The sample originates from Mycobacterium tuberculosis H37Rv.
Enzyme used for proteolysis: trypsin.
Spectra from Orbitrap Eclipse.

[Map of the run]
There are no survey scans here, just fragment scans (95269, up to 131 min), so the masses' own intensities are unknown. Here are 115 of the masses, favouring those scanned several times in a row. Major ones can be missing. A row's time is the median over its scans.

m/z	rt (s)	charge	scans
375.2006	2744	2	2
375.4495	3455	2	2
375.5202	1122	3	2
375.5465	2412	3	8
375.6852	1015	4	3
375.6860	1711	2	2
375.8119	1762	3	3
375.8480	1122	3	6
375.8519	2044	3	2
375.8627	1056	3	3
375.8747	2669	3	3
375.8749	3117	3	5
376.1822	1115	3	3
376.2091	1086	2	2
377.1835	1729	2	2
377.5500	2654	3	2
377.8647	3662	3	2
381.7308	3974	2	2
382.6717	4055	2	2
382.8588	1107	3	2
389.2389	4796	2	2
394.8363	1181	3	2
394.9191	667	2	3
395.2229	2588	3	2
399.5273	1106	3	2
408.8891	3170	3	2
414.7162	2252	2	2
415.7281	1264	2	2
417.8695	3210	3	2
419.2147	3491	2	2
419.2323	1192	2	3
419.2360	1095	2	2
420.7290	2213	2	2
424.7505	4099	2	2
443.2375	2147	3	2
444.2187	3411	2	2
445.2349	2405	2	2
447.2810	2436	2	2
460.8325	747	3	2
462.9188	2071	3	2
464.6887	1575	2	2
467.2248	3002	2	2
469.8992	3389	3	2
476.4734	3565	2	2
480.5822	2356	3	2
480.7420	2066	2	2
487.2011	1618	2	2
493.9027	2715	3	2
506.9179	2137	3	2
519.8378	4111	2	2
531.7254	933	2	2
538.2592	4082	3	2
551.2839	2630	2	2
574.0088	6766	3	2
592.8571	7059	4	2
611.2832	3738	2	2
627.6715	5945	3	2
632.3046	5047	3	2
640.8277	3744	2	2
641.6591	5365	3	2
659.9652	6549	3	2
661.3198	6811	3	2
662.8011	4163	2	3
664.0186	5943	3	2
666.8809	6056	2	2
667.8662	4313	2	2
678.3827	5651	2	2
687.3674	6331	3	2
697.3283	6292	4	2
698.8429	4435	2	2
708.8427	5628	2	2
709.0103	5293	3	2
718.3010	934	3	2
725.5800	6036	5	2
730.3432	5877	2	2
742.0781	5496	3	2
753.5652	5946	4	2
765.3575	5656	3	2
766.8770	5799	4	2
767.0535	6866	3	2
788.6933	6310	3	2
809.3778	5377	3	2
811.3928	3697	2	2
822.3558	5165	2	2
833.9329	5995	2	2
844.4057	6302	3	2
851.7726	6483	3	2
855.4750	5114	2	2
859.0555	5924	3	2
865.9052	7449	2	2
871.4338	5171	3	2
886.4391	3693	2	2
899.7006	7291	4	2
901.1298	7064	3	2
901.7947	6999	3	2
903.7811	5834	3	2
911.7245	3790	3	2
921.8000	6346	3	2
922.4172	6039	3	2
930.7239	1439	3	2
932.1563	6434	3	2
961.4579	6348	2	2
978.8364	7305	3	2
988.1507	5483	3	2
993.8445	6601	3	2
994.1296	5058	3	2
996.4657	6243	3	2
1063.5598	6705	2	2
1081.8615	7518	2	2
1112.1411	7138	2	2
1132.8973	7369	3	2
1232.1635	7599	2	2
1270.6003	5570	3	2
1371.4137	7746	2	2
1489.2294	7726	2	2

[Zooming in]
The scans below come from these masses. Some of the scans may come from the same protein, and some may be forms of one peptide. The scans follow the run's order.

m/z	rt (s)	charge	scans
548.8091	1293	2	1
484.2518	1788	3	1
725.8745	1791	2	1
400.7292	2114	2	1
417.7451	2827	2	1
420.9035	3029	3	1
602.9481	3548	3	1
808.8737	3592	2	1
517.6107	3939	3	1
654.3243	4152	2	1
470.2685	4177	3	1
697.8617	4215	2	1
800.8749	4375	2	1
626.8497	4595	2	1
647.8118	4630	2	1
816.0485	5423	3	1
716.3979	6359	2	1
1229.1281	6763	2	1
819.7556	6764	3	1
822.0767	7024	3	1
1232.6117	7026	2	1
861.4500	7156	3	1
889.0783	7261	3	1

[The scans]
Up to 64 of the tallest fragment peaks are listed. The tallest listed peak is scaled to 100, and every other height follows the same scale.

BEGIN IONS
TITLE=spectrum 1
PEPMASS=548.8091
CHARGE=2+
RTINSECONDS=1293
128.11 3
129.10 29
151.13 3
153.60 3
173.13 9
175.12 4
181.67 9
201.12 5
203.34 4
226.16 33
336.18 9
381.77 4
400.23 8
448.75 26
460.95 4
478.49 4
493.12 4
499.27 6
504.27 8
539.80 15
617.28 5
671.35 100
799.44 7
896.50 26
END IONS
Sequence: VTPKPGTGPSR
How sure: 0.90
Runners-up: none
Source protein: Trans-acting enoyl reductase (Rv2953, P9WGV5)
Labelled peaks: a2 (173.13) | y1 (175.12) | b2 (201.12) | int PK (226.16) | y7 2+ (336.18) | y8 2+ (400.23) | y9 2+ (448.75) | y10 2+ (499.27) | precursor-H2O 2+ (539.80) | y7 (671.35) | y8 (799.44) | y9 (896.50)

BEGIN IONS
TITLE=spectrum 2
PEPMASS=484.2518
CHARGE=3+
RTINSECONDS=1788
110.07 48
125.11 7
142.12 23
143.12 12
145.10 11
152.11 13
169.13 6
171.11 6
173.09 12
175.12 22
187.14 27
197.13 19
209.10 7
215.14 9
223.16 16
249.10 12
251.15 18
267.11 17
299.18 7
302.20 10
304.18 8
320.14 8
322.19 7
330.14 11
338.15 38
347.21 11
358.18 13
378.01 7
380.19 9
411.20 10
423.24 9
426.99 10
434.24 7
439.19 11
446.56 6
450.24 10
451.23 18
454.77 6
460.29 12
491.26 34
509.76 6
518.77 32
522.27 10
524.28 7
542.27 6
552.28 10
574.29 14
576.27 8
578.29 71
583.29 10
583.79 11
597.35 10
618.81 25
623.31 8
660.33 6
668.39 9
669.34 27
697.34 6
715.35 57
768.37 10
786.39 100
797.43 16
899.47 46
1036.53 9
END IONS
Sequence: LTAEHLAHSGSTAR
How sure: 0.99
Runners-up: none
Source protein: Trans-acting enoyl reductase (Rv2953, P9WGV5)
Labelled peaks: Imm-H (110.07) | int TA-CO (145.10) | int TA (173.09) | y1 (175.12) | a2 (187.14) | b2-H2O (197.13) | int AH (209.10) | b2 (215.14) | int HL-CO (223.16) | int EH-H2O (249.10) | int HL (251.15) | int EH (267.11) | int AEH-H2O (320.14) | int HLA (322.19) | int AEH (338.15) | y3 (347.21) | y7 2+ (358.18) | int EHL (380.19) | y4 (434.24) | int TAEH (439.19) | y13 3+ (446.56) | y9 2+ (450.24) | int AEHL (451.23) | y5 (491.26) | y10-H2O 2+ (509.76) | y10 2+ (518.77) | a5 (524.28) | b5 (552.28) | y11-H2O 2+ (574.29) | y6 (578.29) | y11 2+ (583.29) | y11 2+ M+1 (583.79) | y12 2+ (618.81) | y13-H2O 2+ (660.33) | y13 2+ (669.34) | y7-H2O (697.34) | y7 (715.35) | y8-H2O (768.37) | y8 (786.39) | y9 (899.47) | y10 (1036.53)
Apparently also in the isolation window: AVEAHLATR, charge 2, m/z 484.27; its peaks: b2 (171.11) | y4 (460.29) | y5 (597.35) | y6 (668.39) | y7 (797.43)

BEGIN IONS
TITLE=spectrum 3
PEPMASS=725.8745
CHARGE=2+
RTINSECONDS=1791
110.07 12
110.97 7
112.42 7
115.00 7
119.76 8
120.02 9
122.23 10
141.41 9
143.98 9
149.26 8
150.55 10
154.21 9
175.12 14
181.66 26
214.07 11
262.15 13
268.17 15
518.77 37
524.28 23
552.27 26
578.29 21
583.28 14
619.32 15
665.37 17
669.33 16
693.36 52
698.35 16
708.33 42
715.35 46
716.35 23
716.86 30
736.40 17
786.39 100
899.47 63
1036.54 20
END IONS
Same neutral mass as scan 2, at another charge and at about the same time. The peaks in common include scan 2's y6, y7, y8, y9, y10, y10 2+, y11 2+ and y13 2+.
Sequence: LTAEHLAHSGSTAR
How sure: 0.99
Runners-up: none
Source protein: Trans-acting enoyl reductase (Rv2953, P9WGV5)
Labelled peaks: Imm-H (110.07) | y1 (175.12) | b3-H2O (268.17) | y10 2+ (518.77) | a5 (524.28) | b5 (552.27) | y6 (578.29) | y11 2+ (583.28) | b6 (665.37) | y13 2+ (669.33) | y7 (715.35) | precursor-H2O 2+ (716.86) | b7 (736.40) | y8 (786.39) | y9 (899.47) | y10 (1036.54)

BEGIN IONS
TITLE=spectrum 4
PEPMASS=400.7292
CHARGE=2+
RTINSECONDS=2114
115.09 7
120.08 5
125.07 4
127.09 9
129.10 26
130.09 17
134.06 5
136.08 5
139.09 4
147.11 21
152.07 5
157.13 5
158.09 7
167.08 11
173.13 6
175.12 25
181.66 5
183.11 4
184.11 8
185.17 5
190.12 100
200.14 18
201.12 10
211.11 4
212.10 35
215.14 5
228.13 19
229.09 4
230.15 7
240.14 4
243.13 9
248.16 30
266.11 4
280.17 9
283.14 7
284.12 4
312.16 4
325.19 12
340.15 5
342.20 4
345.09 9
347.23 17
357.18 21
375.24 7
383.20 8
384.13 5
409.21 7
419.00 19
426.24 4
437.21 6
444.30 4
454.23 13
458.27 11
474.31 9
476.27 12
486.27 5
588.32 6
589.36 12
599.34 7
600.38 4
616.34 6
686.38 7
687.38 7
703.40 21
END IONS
Sequence: PNIEVTK
How sure: 0.99
Runners-up: none
Source protein: Trigger factor (tig, P9WG55)
Labelled peaks: y1-H2O (129.10) | y1-NH3 (130.09) | y1 (147.11) | a2 (184.11) | b2 (212.10) | y2-H2O (230.15) | y2 (248.16) | b3 (325.19) | int IEV (342.20) | y3 (347.23) | int NIE (357.18) | a4 (426.24) | b4-NH3 (437.21) | b4 (454.23) | y4-H2O (458.27) | y4 (476.27) | y5 (589.36) | y6-NH3 (686.38) | y6 (703.40)

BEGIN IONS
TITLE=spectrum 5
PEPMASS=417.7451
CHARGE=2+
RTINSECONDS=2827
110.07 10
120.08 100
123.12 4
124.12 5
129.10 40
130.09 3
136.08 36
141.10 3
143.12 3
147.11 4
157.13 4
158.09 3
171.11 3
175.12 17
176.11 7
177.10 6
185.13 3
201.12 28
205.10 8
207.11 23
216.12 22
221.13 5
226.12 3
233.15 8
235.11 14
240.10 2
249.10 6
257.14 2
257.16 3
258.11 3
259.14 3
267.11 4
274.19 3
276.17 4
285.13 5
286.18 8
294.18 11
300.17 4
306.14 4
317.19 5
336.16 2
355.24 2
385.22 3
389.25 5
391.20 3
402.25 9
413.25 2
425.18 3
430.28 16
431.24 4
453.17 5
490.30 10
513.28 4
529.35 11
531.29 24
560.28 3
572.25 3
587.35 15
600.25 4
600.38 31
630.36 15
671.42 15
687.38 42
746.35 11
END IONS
Sequence: YAAVLAAR
How sure: 0.99
Runners-up: none
Source protein: Medium/long-chain-fatty-acid--CoA ligase FadD6 (fadD6, O05307)
Labelled peaks: Imm-Y (136.08) | y1-NH3 (158.09) | y1 (175.12) | a2 (207.11) | b2 (235.11) | y3-NH3 (300.17) | b3 (306.14) | y3 (317.19) | int AAVL (355.24) | y4-NH3 (413.25) | y4 (430.28) | y5 (529.35) | y6 (600.38) | y7 (671.42)
Apparently also in the isolation window: FKDLGEEHFK, charge 3, m/z 417.21; its peaks: y1 (147.11) | b2 (276.17) | y2 (294.18) | b3 (391.20) | y3 (431.24) | y4 (560.28) | y6 (746.35)

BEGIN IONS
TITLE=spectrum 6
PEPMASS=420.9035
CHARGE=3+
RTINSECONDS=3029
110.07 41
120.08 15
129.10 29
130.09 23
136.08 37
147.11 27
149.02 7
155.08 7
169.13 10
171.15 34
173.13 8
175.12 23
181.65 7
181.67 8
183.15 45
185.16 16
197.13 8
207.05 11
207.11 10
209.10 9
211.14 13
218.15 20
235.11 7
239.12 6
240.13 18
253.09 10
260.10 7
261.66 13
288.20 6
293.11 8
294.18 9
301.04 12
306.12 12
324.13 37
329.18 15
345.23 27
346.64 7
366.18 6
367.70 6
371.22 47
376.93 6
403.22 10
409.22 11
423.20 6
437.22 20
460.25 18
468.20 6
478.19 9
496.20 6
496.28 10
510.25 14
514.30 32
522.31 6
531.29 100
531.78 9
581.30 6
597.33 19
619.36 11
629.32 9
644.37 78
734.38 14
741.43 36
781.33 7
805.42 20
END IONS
Sequence: VVGSLAHTTTFK
How sure: 0.99
Runners-up: none
Source protein: Medium/long-chain-fatty-acid--CoA ligase FadD6 (fadD6, O05307)
Labelled peaks: Imm-H (110.07) | Imm-F (120.08) | y1-H2O (129.10) | y1-NH3 (130.09) | y1 (147.11) | a2 (171.15) | y2 (294.18) | int GSLA (329.18) | y6 2+ (367.70) | y7 2+ (403.22) | int SLAH (409.22) | y4 (496.28) | y10 2+ (531.78) | y5 (597.33) | y6 (734.38) | y7 (805.42)
Apparently also in the isolation window: VPLADAVR, charge 2, m/z 420.75; its peaks: y1 (175.12) | b2 (197.13) | y3 (345.23) | y4 (460.25) | y5 (531.29) | y6 (644.37) | y7 (741.43)

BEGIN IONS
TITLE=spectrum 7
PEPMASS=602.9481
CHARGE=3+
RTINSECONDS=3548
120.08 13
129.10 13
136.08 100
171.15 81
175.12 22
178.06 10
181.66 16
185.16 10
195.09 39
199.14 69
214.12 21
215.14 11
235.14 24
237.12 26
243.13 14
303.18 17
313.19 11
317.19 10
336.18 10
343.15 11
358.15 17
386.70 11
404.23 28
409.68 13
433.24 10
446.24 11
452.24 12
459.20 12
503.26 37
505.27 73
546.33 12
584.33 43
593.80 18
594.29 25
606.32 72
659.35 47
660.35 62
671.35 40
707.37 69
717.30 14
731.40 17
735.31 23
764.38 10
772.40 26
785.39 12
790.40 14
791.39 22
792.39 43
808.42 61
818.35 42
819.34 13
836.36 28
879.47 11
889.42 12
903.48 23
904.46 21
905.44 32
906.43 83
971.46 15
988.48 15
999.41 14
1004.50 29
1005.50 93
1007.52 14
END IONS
Sequence: GHYTFETYTTTTTGAR
How sure: 0.99
Runners-up: none
Source protein: Trans-acting enoyl reductase (Rv2953, P9WGV5)
Labelled peaks: Imm-F (120.08) | Imm-Y (136.08) | y1 (175.12) | b2 (195.09) | y3 (303.18) | b3 (358.15) | y4 (404.23) | b7-H2O 2+ (409.68) | b4 (459.20) | y5 (505.27) | y6 (606.32) | y7 (707.37) | b6-H2O (717.30) | b6 (735.31) | y8-H2O (790.40) | y8-NH3 (791.39) | y8 (808.42) | b7-H2O (818.35) | b7 (836.36) | b8 (999.41)

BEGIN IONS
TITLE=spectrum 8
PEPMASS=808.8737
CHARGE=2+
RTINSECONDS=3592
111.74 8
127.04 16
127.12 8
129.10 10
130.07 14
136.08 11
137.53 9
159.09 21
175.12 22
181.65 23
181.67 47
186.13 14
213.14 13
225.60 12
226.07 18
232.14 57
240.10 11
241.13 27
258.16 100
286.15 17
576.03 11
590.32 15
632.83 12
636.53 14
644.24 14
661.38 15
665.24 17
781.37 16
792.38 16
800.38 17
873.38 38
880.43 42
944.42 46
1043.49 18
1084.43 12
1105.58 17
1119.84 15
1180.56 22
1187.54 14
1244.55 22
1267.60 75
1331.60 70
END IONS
Sequence: WVSGGSVATYSEAM[Oxidation]R
How sure: 0.99
Runners-up: none
Source protein: Trans-acting enoyl reductase (Rv2953, P9WGV5)
Labelled peaks: Imm-Y (136.08) | Imm-W (159.09) | y1 (175.12) | a2 (258.16) | b2 (286.15) | y7 (873.38) | y8-CH4SO (880.43) | y8 (944.42) | y9 (1043.49) | y12-CH4SO (1180.56) | y11 (1187.54) | y12 (1244.55) | y13-CH4SO (1267.60) | y13 (1331.60)

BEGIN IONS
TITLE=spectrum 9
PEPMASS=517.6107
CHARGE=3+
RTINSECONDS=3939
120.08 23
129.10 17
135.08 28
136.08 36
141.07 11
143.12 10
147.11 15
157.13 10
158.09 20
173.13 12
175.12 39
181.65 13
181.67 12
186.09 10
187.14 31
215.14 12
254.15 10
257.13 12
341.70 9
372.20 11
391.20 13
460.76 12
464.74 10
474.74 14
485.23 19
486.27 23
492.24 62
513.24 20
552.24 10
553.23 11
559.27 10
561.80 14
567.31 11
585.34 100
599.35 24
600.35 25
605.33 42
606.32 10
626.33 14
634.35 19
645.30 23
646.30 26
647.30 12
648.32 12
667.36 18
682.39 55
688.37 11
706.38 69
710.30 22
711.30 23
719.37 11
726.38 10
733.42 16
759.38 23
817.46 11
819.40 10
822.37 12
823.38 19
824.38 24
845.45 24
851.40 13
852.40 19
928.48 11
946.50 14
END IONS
Sequence: RLVTDPYTLTTDR
How sure: 0.99
Runners-up: none
Source protein: Trans-acting enoyl reductase (Rv2953, P9WGV5)
Labelled peaks: Imm-Y (136.08) | y1-NH3 (158.09) | y1 (175.12) | int TL-CO (187.14) | int TL (215.14) | b6 2+ (341.70) | y3 (391.20) | b8-H2O 2+ (464.74) | y8-H2O 2+ (474.74) | y4 (492.24) | b5 (585.34) | y5 (605.33) | b6 (682.39) | y6-H2O (688.37) | y6 (706.38) | a7 (817.46) | b7 (845.45) | y7-NH3 (852.40) | b8-H2O (928.48) | b8 (946.50)

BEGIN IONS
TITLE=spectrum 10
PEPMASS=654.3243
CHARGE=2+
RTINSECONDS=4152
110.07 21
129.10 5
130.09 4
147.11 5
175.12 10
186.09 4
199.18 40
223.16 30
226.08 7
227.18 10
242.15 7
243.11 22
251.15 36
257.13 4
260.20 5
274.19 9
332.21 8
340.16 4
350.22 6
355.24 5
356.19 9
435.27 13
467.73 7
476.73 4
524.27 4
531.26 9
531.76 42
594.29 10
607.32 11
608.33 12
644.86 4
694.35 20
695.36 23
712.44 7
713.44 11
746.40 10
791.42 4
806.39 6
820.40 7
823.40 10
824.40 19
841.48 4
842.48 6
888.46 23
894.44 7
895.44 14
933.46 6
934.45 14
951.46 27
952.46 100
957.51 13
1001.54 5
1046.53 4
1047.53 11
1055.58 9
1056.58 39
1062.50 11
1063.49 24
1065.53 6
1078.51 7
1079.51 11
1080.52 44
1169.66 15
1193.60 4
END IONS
Sequence: NQLPTM[Oxidation]FADVR
How sure: 0.99
Runners-up: none
Source protein: Trigger factor (tig, P9WG55)
Labelled peaks: y1 (175.12) | b2-NH3 (226.08) | b2 (243.11) | y2 (274.19) | b3 (356.19) | y8-H2O 2+ (467.73) | y8 2+ (476.73) | y9-H2O 2+ (524.27) | y5 (607.32) | y8-CH4SO (888.46) | y8-H2O (934.45) | y8 (952.46) | y9-CH4SO (1001.54) | y9-H2O (1047.53) | y10 (1193.60)
Apparently also in the isolation window: HLVDEPQNLIK, charge 2, m/z 653.36; its peaks: y1 (147.11) | b2 (251.15) | y2 (260.20) | b3 (350.22) | b5 (594.29) | y6 (712.44) | y7 (841.48) | b9 (1046.53) | y9 (1055.58)

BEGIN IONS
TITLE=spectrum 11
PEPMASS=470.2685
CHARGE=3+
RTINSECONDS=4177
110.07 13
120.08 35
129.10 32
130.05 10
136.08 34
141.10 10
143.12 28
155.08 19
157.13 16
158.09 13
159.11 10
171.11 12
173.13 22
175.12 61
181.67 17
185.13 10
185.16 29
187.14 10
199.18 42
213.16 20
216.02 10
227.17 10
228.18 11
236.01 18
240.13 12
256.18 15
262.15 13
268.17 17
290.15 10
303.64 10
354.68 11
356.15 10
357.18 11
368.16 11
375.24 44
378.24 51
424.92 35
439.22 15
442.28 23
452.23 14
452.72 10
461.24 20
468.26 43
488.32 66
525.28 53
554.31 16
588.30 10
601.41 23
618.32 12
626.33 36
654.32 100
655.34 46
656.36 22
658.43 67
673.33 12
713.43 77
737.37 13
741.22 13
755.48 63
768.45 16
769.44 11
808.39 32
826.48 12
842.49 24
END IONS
Sequence: RVPDGEPGLLLSR
How sure: 0.99
Runners-up: none
Source protein: Medium/long-chain-fatty-acid--CoA ligase FadD6 (fadD6, O05307)
Labelled peaks: b2-NH3 2+ (120.08) | int GL-CO (143.12) | int PG (155.08) | y1-NH3 (158.09) | int GL (171.11) | y1 (175.12) | int LL-CO (199.18) | int LL (227.17) | a2 (228.18) | b2 (256.18) | y2 (262.15) | int PGL (268.17) | y3 (375.24) | y7 2+ (378.24) | b4 (468.26) | y4 (488.32) | b5 (525.28) | y5 (601.41) | a6 (626.33) | b6 (654.32) | y6 (658.43) | y7 (755.48) | b8 (808.39)

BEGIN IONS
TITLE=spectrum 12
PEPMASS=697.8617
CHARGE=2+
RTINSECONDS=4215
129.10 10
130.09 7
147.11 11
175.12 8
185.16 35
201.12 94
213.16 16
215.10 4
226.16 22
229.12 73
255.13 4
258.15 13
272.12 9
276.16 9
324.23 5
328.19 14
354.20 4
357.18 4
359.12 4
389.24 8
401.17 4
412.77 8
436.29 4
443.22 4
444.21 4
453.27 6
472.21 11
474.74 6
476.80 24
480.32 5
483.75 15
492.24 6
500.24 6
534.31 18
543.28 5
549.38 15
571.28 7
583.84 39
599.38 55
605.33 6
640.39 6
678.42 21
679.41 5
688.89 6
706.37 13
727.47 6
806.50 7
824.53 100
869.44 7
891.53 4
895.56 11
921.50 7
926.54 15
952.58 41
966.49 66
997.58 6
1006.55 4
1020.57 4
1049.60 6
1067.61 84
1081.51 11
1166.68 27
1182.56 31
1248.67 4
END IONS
Against scan 9, this peptide measures about 156.10 Da lighter. The peaks in common include that scan's y1, y4, y5 and y6.
Sequence: LVTDPYTLTTDR
How sure: 0.99
Runners-up: none
Source protein: Trans-acting enoyl reductase (Rv2953, P9WGV5)
Labelled peaks: y1 (175.12) | a2 (185.16) | b2 (213.16) | y8-H2O 2+ (474.74) | y8 2+ (483.75) | y4 (492.24) | y5 (605.33) | y6 (706.37) | y7 (869.44) | y8 (966.49) | y9 (1081.51) | y10 (1182.56)
Apparently also in the isolation window: DLVDGAPKPLLEK, charge 2, m/z 697.90; its peaks: y1 (147.11) | b2 (229.12) | y2 (276.16) | b3 (328.19) | y3 (389.24) | b4 (443.22) | b5 (500.24) | b6 (571.28) | y5 (599.38) | y6 (727.47) | y7 (824.53) | y8 (895.56) | y9 (952.58) | b10 (1006.55) | y10 (1067.61) | y11 (1166.68)

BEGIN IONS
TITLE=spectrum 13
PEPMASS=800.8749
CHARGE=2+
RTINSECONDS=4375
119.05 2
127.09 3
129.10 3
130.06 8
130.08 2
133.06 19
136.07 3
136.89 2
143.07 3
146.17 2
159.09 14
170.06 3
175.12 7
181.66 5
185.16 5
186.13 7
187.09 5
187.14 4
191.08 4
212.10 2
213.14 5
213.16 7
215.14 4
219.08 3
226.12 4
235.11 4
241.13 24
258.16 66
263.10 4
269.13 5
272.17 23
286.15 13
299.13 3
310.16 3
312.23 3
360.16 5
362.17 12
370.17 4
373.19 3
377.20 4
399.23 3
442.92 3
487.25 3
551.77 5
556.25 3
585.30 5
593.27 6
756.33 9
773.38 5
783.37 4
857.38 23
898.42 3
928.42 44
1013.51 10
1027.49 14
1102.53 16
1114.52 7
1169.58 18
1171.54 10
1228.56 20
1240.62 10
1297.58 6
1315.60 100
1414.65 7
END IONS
Against scan 8, the neutral mass is about 16.00 Da lighter. Shared peaks include that scan's b2 and y1. Moved by the same mass: scan 8's y7 to 857.38, y8 to 928.42, y9 to 1027.49, y11 to 1171.54, y12 to 1228.56.
Sequence: WVSGGSVATYSEAMR
How sure: 0.99
Runners-up: none
Source protein: Trans-acting enoyl reductase (Rv2953, P9WGV5)
Labelled peaks: Imm-Y (136.07) | Imm-W (159.09) | y1 (175.12) | a2 (258.16) | b2 (286.15) | b3 (373.19) | y3 (377.20) | b6-H2O (556.25) | y5 (593.27) | y6 (756.33) | y7 (857.38) | y8 (928.42) | y9 (1027.49) | y10 (1114.52) | y11 (1171.54) | y12 (1228.56) | y13-H2O (1297.58) | y13 (1315.60) | y14 (1414.65)

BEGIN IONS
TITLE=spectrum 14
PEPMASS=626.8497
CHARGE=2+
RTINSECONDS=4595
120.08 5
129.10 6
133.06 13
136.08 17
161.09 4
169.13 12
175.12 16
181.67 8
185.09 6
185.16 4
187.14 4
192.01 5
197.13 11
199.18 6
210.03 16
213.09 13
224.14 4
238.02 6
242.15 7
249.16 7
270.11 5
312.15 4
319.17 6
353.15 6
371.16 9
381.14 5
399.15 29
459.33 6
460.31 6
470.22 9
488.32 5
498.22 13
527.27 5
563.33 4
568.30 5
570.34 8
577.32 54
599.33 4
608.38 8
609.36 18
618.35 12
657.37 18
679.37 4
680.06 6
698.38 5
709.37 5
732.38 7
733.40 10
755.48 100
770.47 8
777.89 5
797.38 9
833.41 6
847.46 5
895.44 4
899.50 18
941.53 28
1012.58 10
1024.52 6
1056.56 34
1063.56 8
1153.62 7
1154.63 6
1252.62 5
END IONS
Compared with scan 11, this peptide measures about 156.10 Da lighter. Recurring here: scan 11's y1, y4 and y7. Moved by the same mass: that scan's b4 to 312.15 (b3 here), b6 to 498.22 (b5 here).
Sequence: VPDGEPGLLLSR
How sure: 0.99
Runners-up: none
Source protein: Medium/long-chain-fatty-acid--CoA ligase FadD6 (fadD6, O05307)
Labelled peaks: a2 (169.13) | y1 (175.12) | int PD-CO (185.09) | b2 (197.13) | int PD (213.09) | int PDG (270.11) | b3 (312.15) | int PDGE (399.15) | a5 (470.22) | y4 (488.32) | b5 (498.22) | y11-H2O 2+ (568.30) | y11 2+ (577.32) | y7 (755.48) | y9 (941.53) | y10 (1056.56) | y11 (1153.62)

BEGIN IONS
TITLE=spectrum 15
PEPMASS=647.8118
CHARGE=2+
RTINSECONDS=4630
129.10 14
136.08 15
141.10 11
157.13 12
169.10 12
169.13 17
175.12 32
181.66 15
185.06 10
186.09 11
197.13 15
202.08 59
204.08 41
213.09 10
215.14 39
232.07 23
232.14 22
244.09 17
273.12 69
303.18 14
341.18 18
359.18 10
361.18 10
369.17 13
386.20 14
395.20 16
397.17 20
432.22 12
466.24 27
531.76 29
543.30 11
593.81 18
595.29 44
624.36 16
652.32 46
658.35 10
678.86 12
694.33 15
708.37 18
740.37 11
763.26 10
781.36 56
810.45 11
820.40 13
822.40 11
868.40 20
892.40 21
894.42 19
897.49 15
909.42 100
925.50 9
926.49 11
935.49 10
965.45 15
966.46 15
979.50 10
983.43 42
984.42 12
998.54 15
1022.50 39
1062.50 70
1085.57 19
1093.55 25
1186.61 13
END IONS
Sequence: SNALQEWAYGR
How sure: 0.99
Runners-up: none
Source protein: Trans-acting enoyl reductase (Rv2953, P9WGV5)
Labelled peaks: Imm-Y (136.08) | y1 (175.12) | b2-NH3 (185.06) | int NA (186.09) | b2 (202.08) | y2 (232.14) | b3 (273.12) | b4-NH3 (369.17) | b4 (386.20) | y3 (395.20) | y4 (466.24) | y10-H2O 2+ (595.29) | y5 (652.32) | y6 (781.36) | y7-NH3 (892.40) | y7 (909.42) | y8 (1022.50) | y9 (1093.55)
Apparently also in the isolation window: C[Carbamidomethyl]APAAEWFGER, charge 2, m/z 647.29; its peaks: b2 (232.07) | y5 (694.33) | y7 (894.42) | y8 (965.45) | y9 (1062.50)

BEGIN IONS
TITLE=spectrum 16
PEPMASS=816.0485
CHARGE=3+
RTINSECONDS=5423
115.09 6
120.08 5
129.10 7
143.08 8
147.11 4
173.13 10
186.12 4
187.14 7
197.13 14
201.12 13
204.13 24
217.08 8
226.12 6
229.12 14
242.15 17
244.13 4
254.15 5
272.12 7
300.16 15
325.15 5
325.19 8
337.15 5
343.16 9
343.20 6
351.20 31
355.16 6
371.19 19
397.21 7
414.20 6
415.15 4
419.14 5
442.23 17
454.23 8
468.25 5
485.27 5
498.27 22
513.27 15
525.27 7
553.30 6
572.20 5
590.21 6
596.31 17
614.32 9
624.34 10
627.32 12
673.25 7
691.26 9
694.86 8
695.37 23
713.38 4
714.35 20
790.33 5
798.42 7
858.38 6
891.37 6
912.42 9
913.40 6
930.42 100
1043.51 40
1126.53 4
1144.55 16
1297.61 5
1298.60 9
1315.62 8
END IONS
Sequence: AAVEAATVTDSDGNTIDTSEFFGK
How sure: 0.99
Runners-up: none
Source protein: Trigger factor (tig, P9WG55)
Labelled peaks: a2 (115.09) | Imm-F (120.08) | y1-H2O (129.10) | b2 (143.08) | y1 (147.11) | int TV-CO (173.13) | y2-H2O (186.12) | int TV (201.12) | y2 (204.13) | int TD (217.08) | int AAT-H2O (226.12) | int VE (229.12) | b3 (242.15) | int AAT (244.13) | int EAA (272.12) | int AVE (300.16) | a4 (343.20) | y3 (351.20) | b4 (371.19) | int TDSD (419.14) | b5 (442.23) | a6 (485.27) | y4 (498.27) | b6 (513.27) | b7-H2O (596.31) | b7 (614.32) | y5 (627.32) | b8-H2O (695.37) | b8 (713.38) | y6 (714.35) | y16-H2O 2+ (858.38) | y8-H2O (912.42) | y8-NH3 (913.40) | y8 (930.42) | y9 (1043.51) | y10-H2O (1126.53) | y10 (1144.55) | y12-H2O (1297.61) | y12-NH3 (1298.60) | y12 (1315.62)

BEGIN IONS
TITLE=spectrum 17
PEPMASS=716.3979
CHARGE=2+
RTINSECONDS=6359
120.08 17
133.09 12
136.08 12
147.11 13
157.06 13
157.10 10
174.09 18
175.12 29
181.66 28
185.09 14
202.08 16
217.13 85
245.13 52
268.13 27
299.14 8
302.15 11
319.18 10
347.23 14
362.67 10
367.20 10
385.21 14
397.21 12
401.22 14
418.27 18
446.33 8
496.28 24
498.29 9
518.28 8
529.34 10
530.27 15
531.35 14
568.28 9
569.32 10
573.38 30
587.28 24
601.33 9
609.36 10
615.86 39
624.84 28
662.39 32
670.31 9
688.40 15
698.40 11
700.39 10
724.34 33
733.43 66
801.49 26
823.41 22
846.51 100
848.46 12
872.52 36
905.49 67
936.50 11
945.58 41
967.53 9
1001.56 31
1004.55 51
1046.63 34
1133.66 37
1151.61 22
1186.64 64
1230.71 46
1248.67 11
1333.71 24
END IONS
Sequence: NSPSTVLAMLATVK
How sure: 0.99
Runners-up: none
Source protein: Medium/long-chain-fatty-acid--CoA ligase FadD6 (fadD6, O05307)
Labelled peaks: y1 (147.11) | a2 (174.09) | b2 (202.08) | b3 (299.14) | y3 (347.23) | int PSTV (385.21) | y4 (418.27) | int PSTVL (498.29) | y5 (531.35) | b6-H2O (568.28) | y12 2+ (615.86) | y6 (662.39) | y7 (733.43) | y8 (846.51) | y9 (945.58) | y10 (1046.63) | y11 (1133.66) | y12 (1230.71)

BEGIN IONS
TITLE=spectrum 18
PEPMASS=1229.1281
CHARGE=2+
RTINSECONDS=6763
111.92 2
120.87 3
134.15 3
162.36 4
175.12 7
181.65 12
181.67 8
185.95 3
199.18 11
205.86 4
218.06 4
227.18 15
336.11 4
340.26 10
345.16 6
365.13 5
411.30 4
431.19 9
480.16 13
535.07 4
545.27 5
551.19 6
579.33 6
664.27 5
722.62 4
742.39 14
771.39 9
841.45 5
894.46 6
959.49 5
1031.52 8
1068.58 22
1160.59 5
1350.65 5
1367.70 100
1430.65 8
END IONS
Sequence: IILAC[Carbamidomethyl]GFDSIPSDLNVYQLYR
How sure: 0.90
Runners-up: none
Source protein: Trans-acting enoyl reductase (Rv2953, P9WGV5)
Labelled peaks: y1 (175.12) | a2 (199.18) | int C[Carbamidomethyl]G (218.06) | b2 (227.18) | b3 (340.26) | int LAC[Carbamidomethyl] (345.16) | int C[Carbamidomethyl]GF (365.13) | b4 (411.30) | int C[Carbamidomethyl]GFD (480.16) | y4 (579.33) | y5 (742.39) | y6 (841.45) | y8 (1068.58) | y11 (1367.70)

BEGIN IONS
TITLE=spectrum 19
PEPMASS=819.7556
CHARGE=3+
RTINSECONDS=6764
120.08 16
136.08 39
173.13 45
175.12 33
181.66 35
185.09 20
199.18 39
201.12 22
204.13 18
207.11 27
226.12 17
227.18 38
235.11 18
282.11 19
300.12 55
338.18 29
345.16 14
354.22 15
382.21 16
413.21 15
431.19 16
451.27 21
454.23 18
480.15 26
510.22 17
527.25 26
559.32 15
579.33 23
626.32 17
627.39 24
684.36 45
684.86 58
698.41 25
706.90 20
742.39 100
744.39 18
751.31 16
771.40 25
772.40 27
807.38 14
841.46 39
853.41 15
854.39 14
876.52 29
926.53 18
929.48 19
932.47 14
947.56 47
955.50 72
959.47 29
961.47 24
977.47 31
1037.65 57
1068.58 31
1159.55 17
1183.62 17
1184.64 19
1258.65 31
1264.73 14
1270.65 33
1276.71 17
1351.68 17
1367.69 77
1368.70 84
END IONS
The same neutral mass as scan 18, in a different charge state and at about the same time. The peaks in common include scan 18's b2, y1, y4, y5, y6, y8 and y11.
Sequence: IILAC[Carbamidomethyl]GFDSIPSDLNVYQLYR
How sure: 0.99
Runners-up: none
Source protein: Trans-acting enoyl reductase (Rv2953, P9WGV5)
Labelled peaks: Imm-F (120.08) | Imm-Y (136.08) | y1 (175.12) | a2 (199.18) | b2 (227.18) | int PSD-H2O (282.11) | int PSD (300.12) | y2 (338.18) | int LAC[Carbamidomethyl] (345.16) | int DSIP (413.21) | y3 (451.27) | int C[Carbamidomethyl]GFD (480.15) | int PSDLN (527.25) | y4 (579.33) | int PSDLNV (626.32) | y11 2+ (684.36) | y11 2+ M+1 (684.86) | y5 (742.39) | y6 (841.46) | y7 (955.50) | b9-H2O (959.47) | b9 (977.47) | y8 (1068.58) | y9 (1183.62) | y9 M+1 (1184.64) | y10 (1270.65) | y11 (1367.69) | y11 M+1 (1368.70)

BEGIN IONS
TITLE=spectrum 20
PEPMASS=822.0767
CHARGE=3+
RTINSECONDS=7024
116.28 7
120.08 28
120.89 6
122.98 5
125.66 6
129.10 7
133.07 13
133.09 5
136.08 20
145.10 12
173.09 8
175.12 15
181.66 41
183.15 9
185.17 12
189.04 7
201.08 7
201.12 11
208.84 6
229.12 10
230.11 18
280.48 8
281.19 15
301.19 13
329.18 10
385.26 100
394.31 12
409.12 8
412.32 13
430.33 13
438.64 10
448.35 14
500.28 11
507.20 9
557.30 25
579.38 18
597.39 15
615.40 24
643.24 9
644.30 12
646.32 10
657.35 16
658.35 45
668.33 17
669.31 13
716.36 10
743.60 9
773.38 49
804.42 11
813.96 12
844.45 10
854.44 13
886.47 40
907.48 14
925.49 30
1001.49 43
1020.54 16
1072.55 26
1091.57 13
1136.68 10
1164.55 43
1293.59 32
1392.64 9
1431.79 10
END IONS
Sequence: TAGVSPMPLAFVEYDLDTGDPLR
How sure: 0.99
Runners-up: none
Source protein: Medium/long-chain-fatty-acid--CoA ligase FadD6 (fadD6, O05307)
Labelled peaks: Imm-F (120.08) | Imm-Y (136.08) | a2 (145.10) | b2 (173.09) | y1 (175.12) | int VE-CO (201.12) | int VE (229.12) | b3 (230.11) | a4 (301.19) | b4 (329.18) | y3 (385.26) | y4 (500.28) | y5 (557.30) | b7 (644.30) | int PMPLAF (657.35) | y6 (658.35) | y7 (773.38) | b9 (854.44) | y8 (886.47) | b10-H2O (907.48) | b10 (925.49) | y9 (1001.49) | b11 (1072.55) | y10 (1164.55) | y11 (1293.59)

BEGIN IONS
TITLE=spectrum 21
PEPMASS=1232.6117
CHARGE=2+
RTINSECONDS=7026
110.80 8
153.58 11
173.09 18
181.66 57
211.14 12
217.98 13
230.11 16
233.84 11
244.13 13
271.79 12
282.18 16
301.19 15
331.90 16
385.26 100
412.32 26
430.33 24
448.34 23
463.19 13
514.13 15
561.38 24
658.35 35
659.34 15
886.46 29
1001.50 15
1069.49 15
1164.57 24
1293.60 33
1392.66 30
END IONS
The same neutral mass as scan 20, at another charge and at about the same time. Shared peaks include that scan's b2, b3, y3, y6, y8, y9, y10 and y11.
Sequence: TAGVSPMPLAFVEYDLDTGDPLR
How sure: 0.90
Runners-up: none
Source protein: Medium/long-chain-fatty-acid--CoA ligase FadD6 (fadD6, O05307)
Labelled peaks: b2 (173.09) | int PL (211.14) | b3 (230.11) | int GVS (244.13) | int PLA (282.18) | y3 (385.26) | y6 (658.35) | y8 (886.46) | y9 (1001.50) | y10 (1164.57) | y11 (1293.60) | y12 (1392.66)

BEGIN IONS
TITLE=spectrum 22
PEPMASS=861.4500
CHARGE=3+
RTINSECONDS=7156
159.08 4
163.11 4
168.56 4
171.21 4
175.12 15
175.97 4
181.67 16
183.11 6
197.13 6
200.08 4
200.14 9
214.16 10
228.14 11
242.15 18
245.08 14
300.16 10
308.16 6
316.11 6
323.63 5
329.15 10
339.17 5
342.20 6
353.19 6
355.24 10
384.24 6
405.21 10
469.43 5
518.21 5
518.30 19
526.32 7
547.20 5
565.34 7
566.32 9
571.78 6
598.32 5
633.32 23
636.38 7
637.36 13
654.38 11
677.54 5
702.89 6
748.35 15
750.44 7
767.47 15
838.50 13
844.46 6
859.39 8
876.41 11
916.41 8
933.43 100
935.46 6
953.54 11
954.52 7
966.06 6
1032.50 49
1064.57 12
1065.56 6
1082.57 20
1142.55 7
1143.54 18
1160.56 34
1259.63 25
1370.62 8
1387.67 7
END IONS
Sequence: QLLLDALADELQVQVGQDDLTER
How sure: 0.99
Runners-up: none
Source protein: Trigger factor (tig, P9WG55)
Labelled peaks: y1 (175.12) | int QV-CO (200.14) | a2 (214.16) | int QV (228.14) | b2 (242.15) | int DE (245.08) | int LDA (300.16) | y5-H2O 2+ (308.16) | int ADE (316.11) | int LLD (342.20) | b3 (355.24) | y3 (405.21) | y4 (518.30) | b5-H2O (565.34) | b5-NH3 (566.32) | y10-H2O 2+ (571.78) | y5 (633.32) | b6-H2O (636.38) | b6-NH3 (637.36) | b6 (654.38) | y6 (748.35) | b7-NH3 (750.44) | b7 (767.47) | b8 (838.50) | y7-NH3 (859.39) | y7 (876.41) | y8-NH3 (916.41) | y8 (933.43) | b9 (953.54) | y9 (1032.50) | b10-H2O (1064.57) | b10-NH3 (1065.56) | b10 (1082.57) | y10-H2O (1142.55) | y10-NH3 (1143.54) | y10 (1160.56) | y11 (1259.63) | y12 (1387.67)

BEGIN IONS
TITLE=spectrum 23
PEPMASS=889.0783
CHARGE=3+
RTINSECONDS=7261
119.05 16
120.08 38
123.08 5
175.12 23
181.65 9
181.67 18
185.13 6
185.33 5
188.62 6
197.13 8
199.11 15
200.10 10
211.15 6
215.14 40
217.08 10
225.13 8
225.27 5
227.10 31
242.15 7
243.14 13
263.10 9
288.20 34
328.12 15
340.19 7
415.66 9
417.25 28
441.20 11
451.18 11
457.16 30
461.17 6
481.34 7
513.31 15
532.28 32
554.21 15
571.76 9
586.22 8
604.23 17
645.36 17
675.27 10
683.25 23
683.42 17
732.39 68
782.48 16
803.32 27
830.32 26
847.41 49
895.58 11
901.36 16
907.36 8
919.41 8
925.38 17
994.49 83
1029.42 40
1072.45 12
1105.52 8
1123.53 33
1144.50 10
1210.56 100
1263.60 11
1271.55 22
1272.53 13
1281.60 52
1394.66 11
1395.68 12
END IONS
Sequence: ELPEPDDEFAQLASEFDSIDELR
How sure: 0.99
Runners-up: none
Source protein: Trigger factor (tig, P9WG55)
Labelled peaks: Imm-F (120.08) | y1 (175.12) | int LA (185.13) | int PE-CO (199.11) | int AQ (200.10) | int LP (211.15) | a2 (215.14) | int SE (217.08) | b2-H2O (225.13) | int PE (227.10) | int QL (242.15) | b2 (243.14) | int FD (263.10) | y2 (288.20) | int PDD (328.12) | b3 (340.19) | y3 (417.25) | int EPDD (457.16) | y4 (532.28) | int PEPDD (554.21) | int PDDEF (604.23) | y5 (645.36) | int PDDEFA (675.27) | int PEPDDE (683.25) | y6 (732.39) | y7 (847.41) | b8-H2O (907.36) | b8 (925.38) | y8 (994.49) | b9 (1072.45) | y9-H2O (1105.52) | y9 (1123.53) | y10 (1210.56) | b11 (1271.55) | y11 (1281.60)

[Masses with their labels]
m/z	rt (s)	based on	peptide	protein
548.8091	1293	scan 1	VTPKPGTGPSR	Rv2953
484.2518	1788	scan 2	LTAEHLAHSGSTAR	Rv2953
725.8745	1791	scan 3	LTAEHLAHSGSTAR	Rv2953
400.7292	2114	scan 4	PNIEVTK	tig
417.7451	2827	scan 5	YAAVLAAR	fadD6
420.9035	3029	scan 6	VVGSLAHTTTFK	fadD6
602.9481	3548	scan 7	GHYTFETYTTTTTGAR	Rv2953
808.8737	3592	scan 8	WVSGGSVATYSEAM[Oxidation]R	Rv2953
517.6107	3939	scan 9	RLVTDPYTLTTDR	Rv2953
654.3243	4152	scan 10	NQLPTM[Oxidation]FADVR	tig
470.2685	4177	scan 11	RVPDGEPGLLLSR	fadD6
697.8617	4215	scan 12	LVTDPYTLTTDR	Rv2953
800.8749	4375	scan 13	WVSGGSVATYSEAMR	Rv2953
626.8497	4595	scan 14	VPDGEPGLLLSR	fadD6
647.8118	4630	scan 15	SNALQEWAYGR	Rv2953
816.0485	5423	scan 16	AAVEAATVTDSDGNTIDTSEFFGK	tig
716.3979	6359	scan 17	NSPSTVLAMLATVK	fadD6
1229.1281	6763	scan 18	IILAC[Carbamidomethyl]GFDSIPSDLNVYQLYR	Rv2953
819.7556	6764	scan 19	IILAC[Carbamidomethyl]GFDSIPSDLNVYQLYR	Rv2953
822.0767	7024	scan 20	TAGVSPMPLAFVEYDLDTGDPLR	fadD6
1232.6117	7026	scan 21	TAGVSPMPLAFVEYDLDTGDPLR	fadD6
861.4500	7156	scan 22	QLLLDALADELQVQVGQDDLTER	tig
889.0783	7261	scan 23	ELPEPDDEFAQLASEFDSIDELR	tig

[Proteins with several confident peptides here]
- Scans 1, 2, 3, 7, 8, 9, 12, 13, 15, 18 and 19: 8 peptides of Trans-acting enoyl reductase (Rv2953, P9WGV5). These scans cover residues 22-35, 136-156, 180-194, 204-216, 261-271, 320-330 and 336-351 of its 418 residues.
- Scans 4, 10, 16, 22 and 23: 5 peptides of Trigger factor (tig, P9WG55). These scans cover residues 91-97, 241-263, 354-376, 399-409 and 416-439 of its 466 residues.
- Scans 5, 6, 11, 14, 17, 20 and 21: 6 peptides of Medium/long-chain-fatty-acid--CoA ligase FadD6 (fadD6, O05307). These scans cover residues 85-92, 106-119, 364-386, 394-406 and 538-549 of its 597 residues.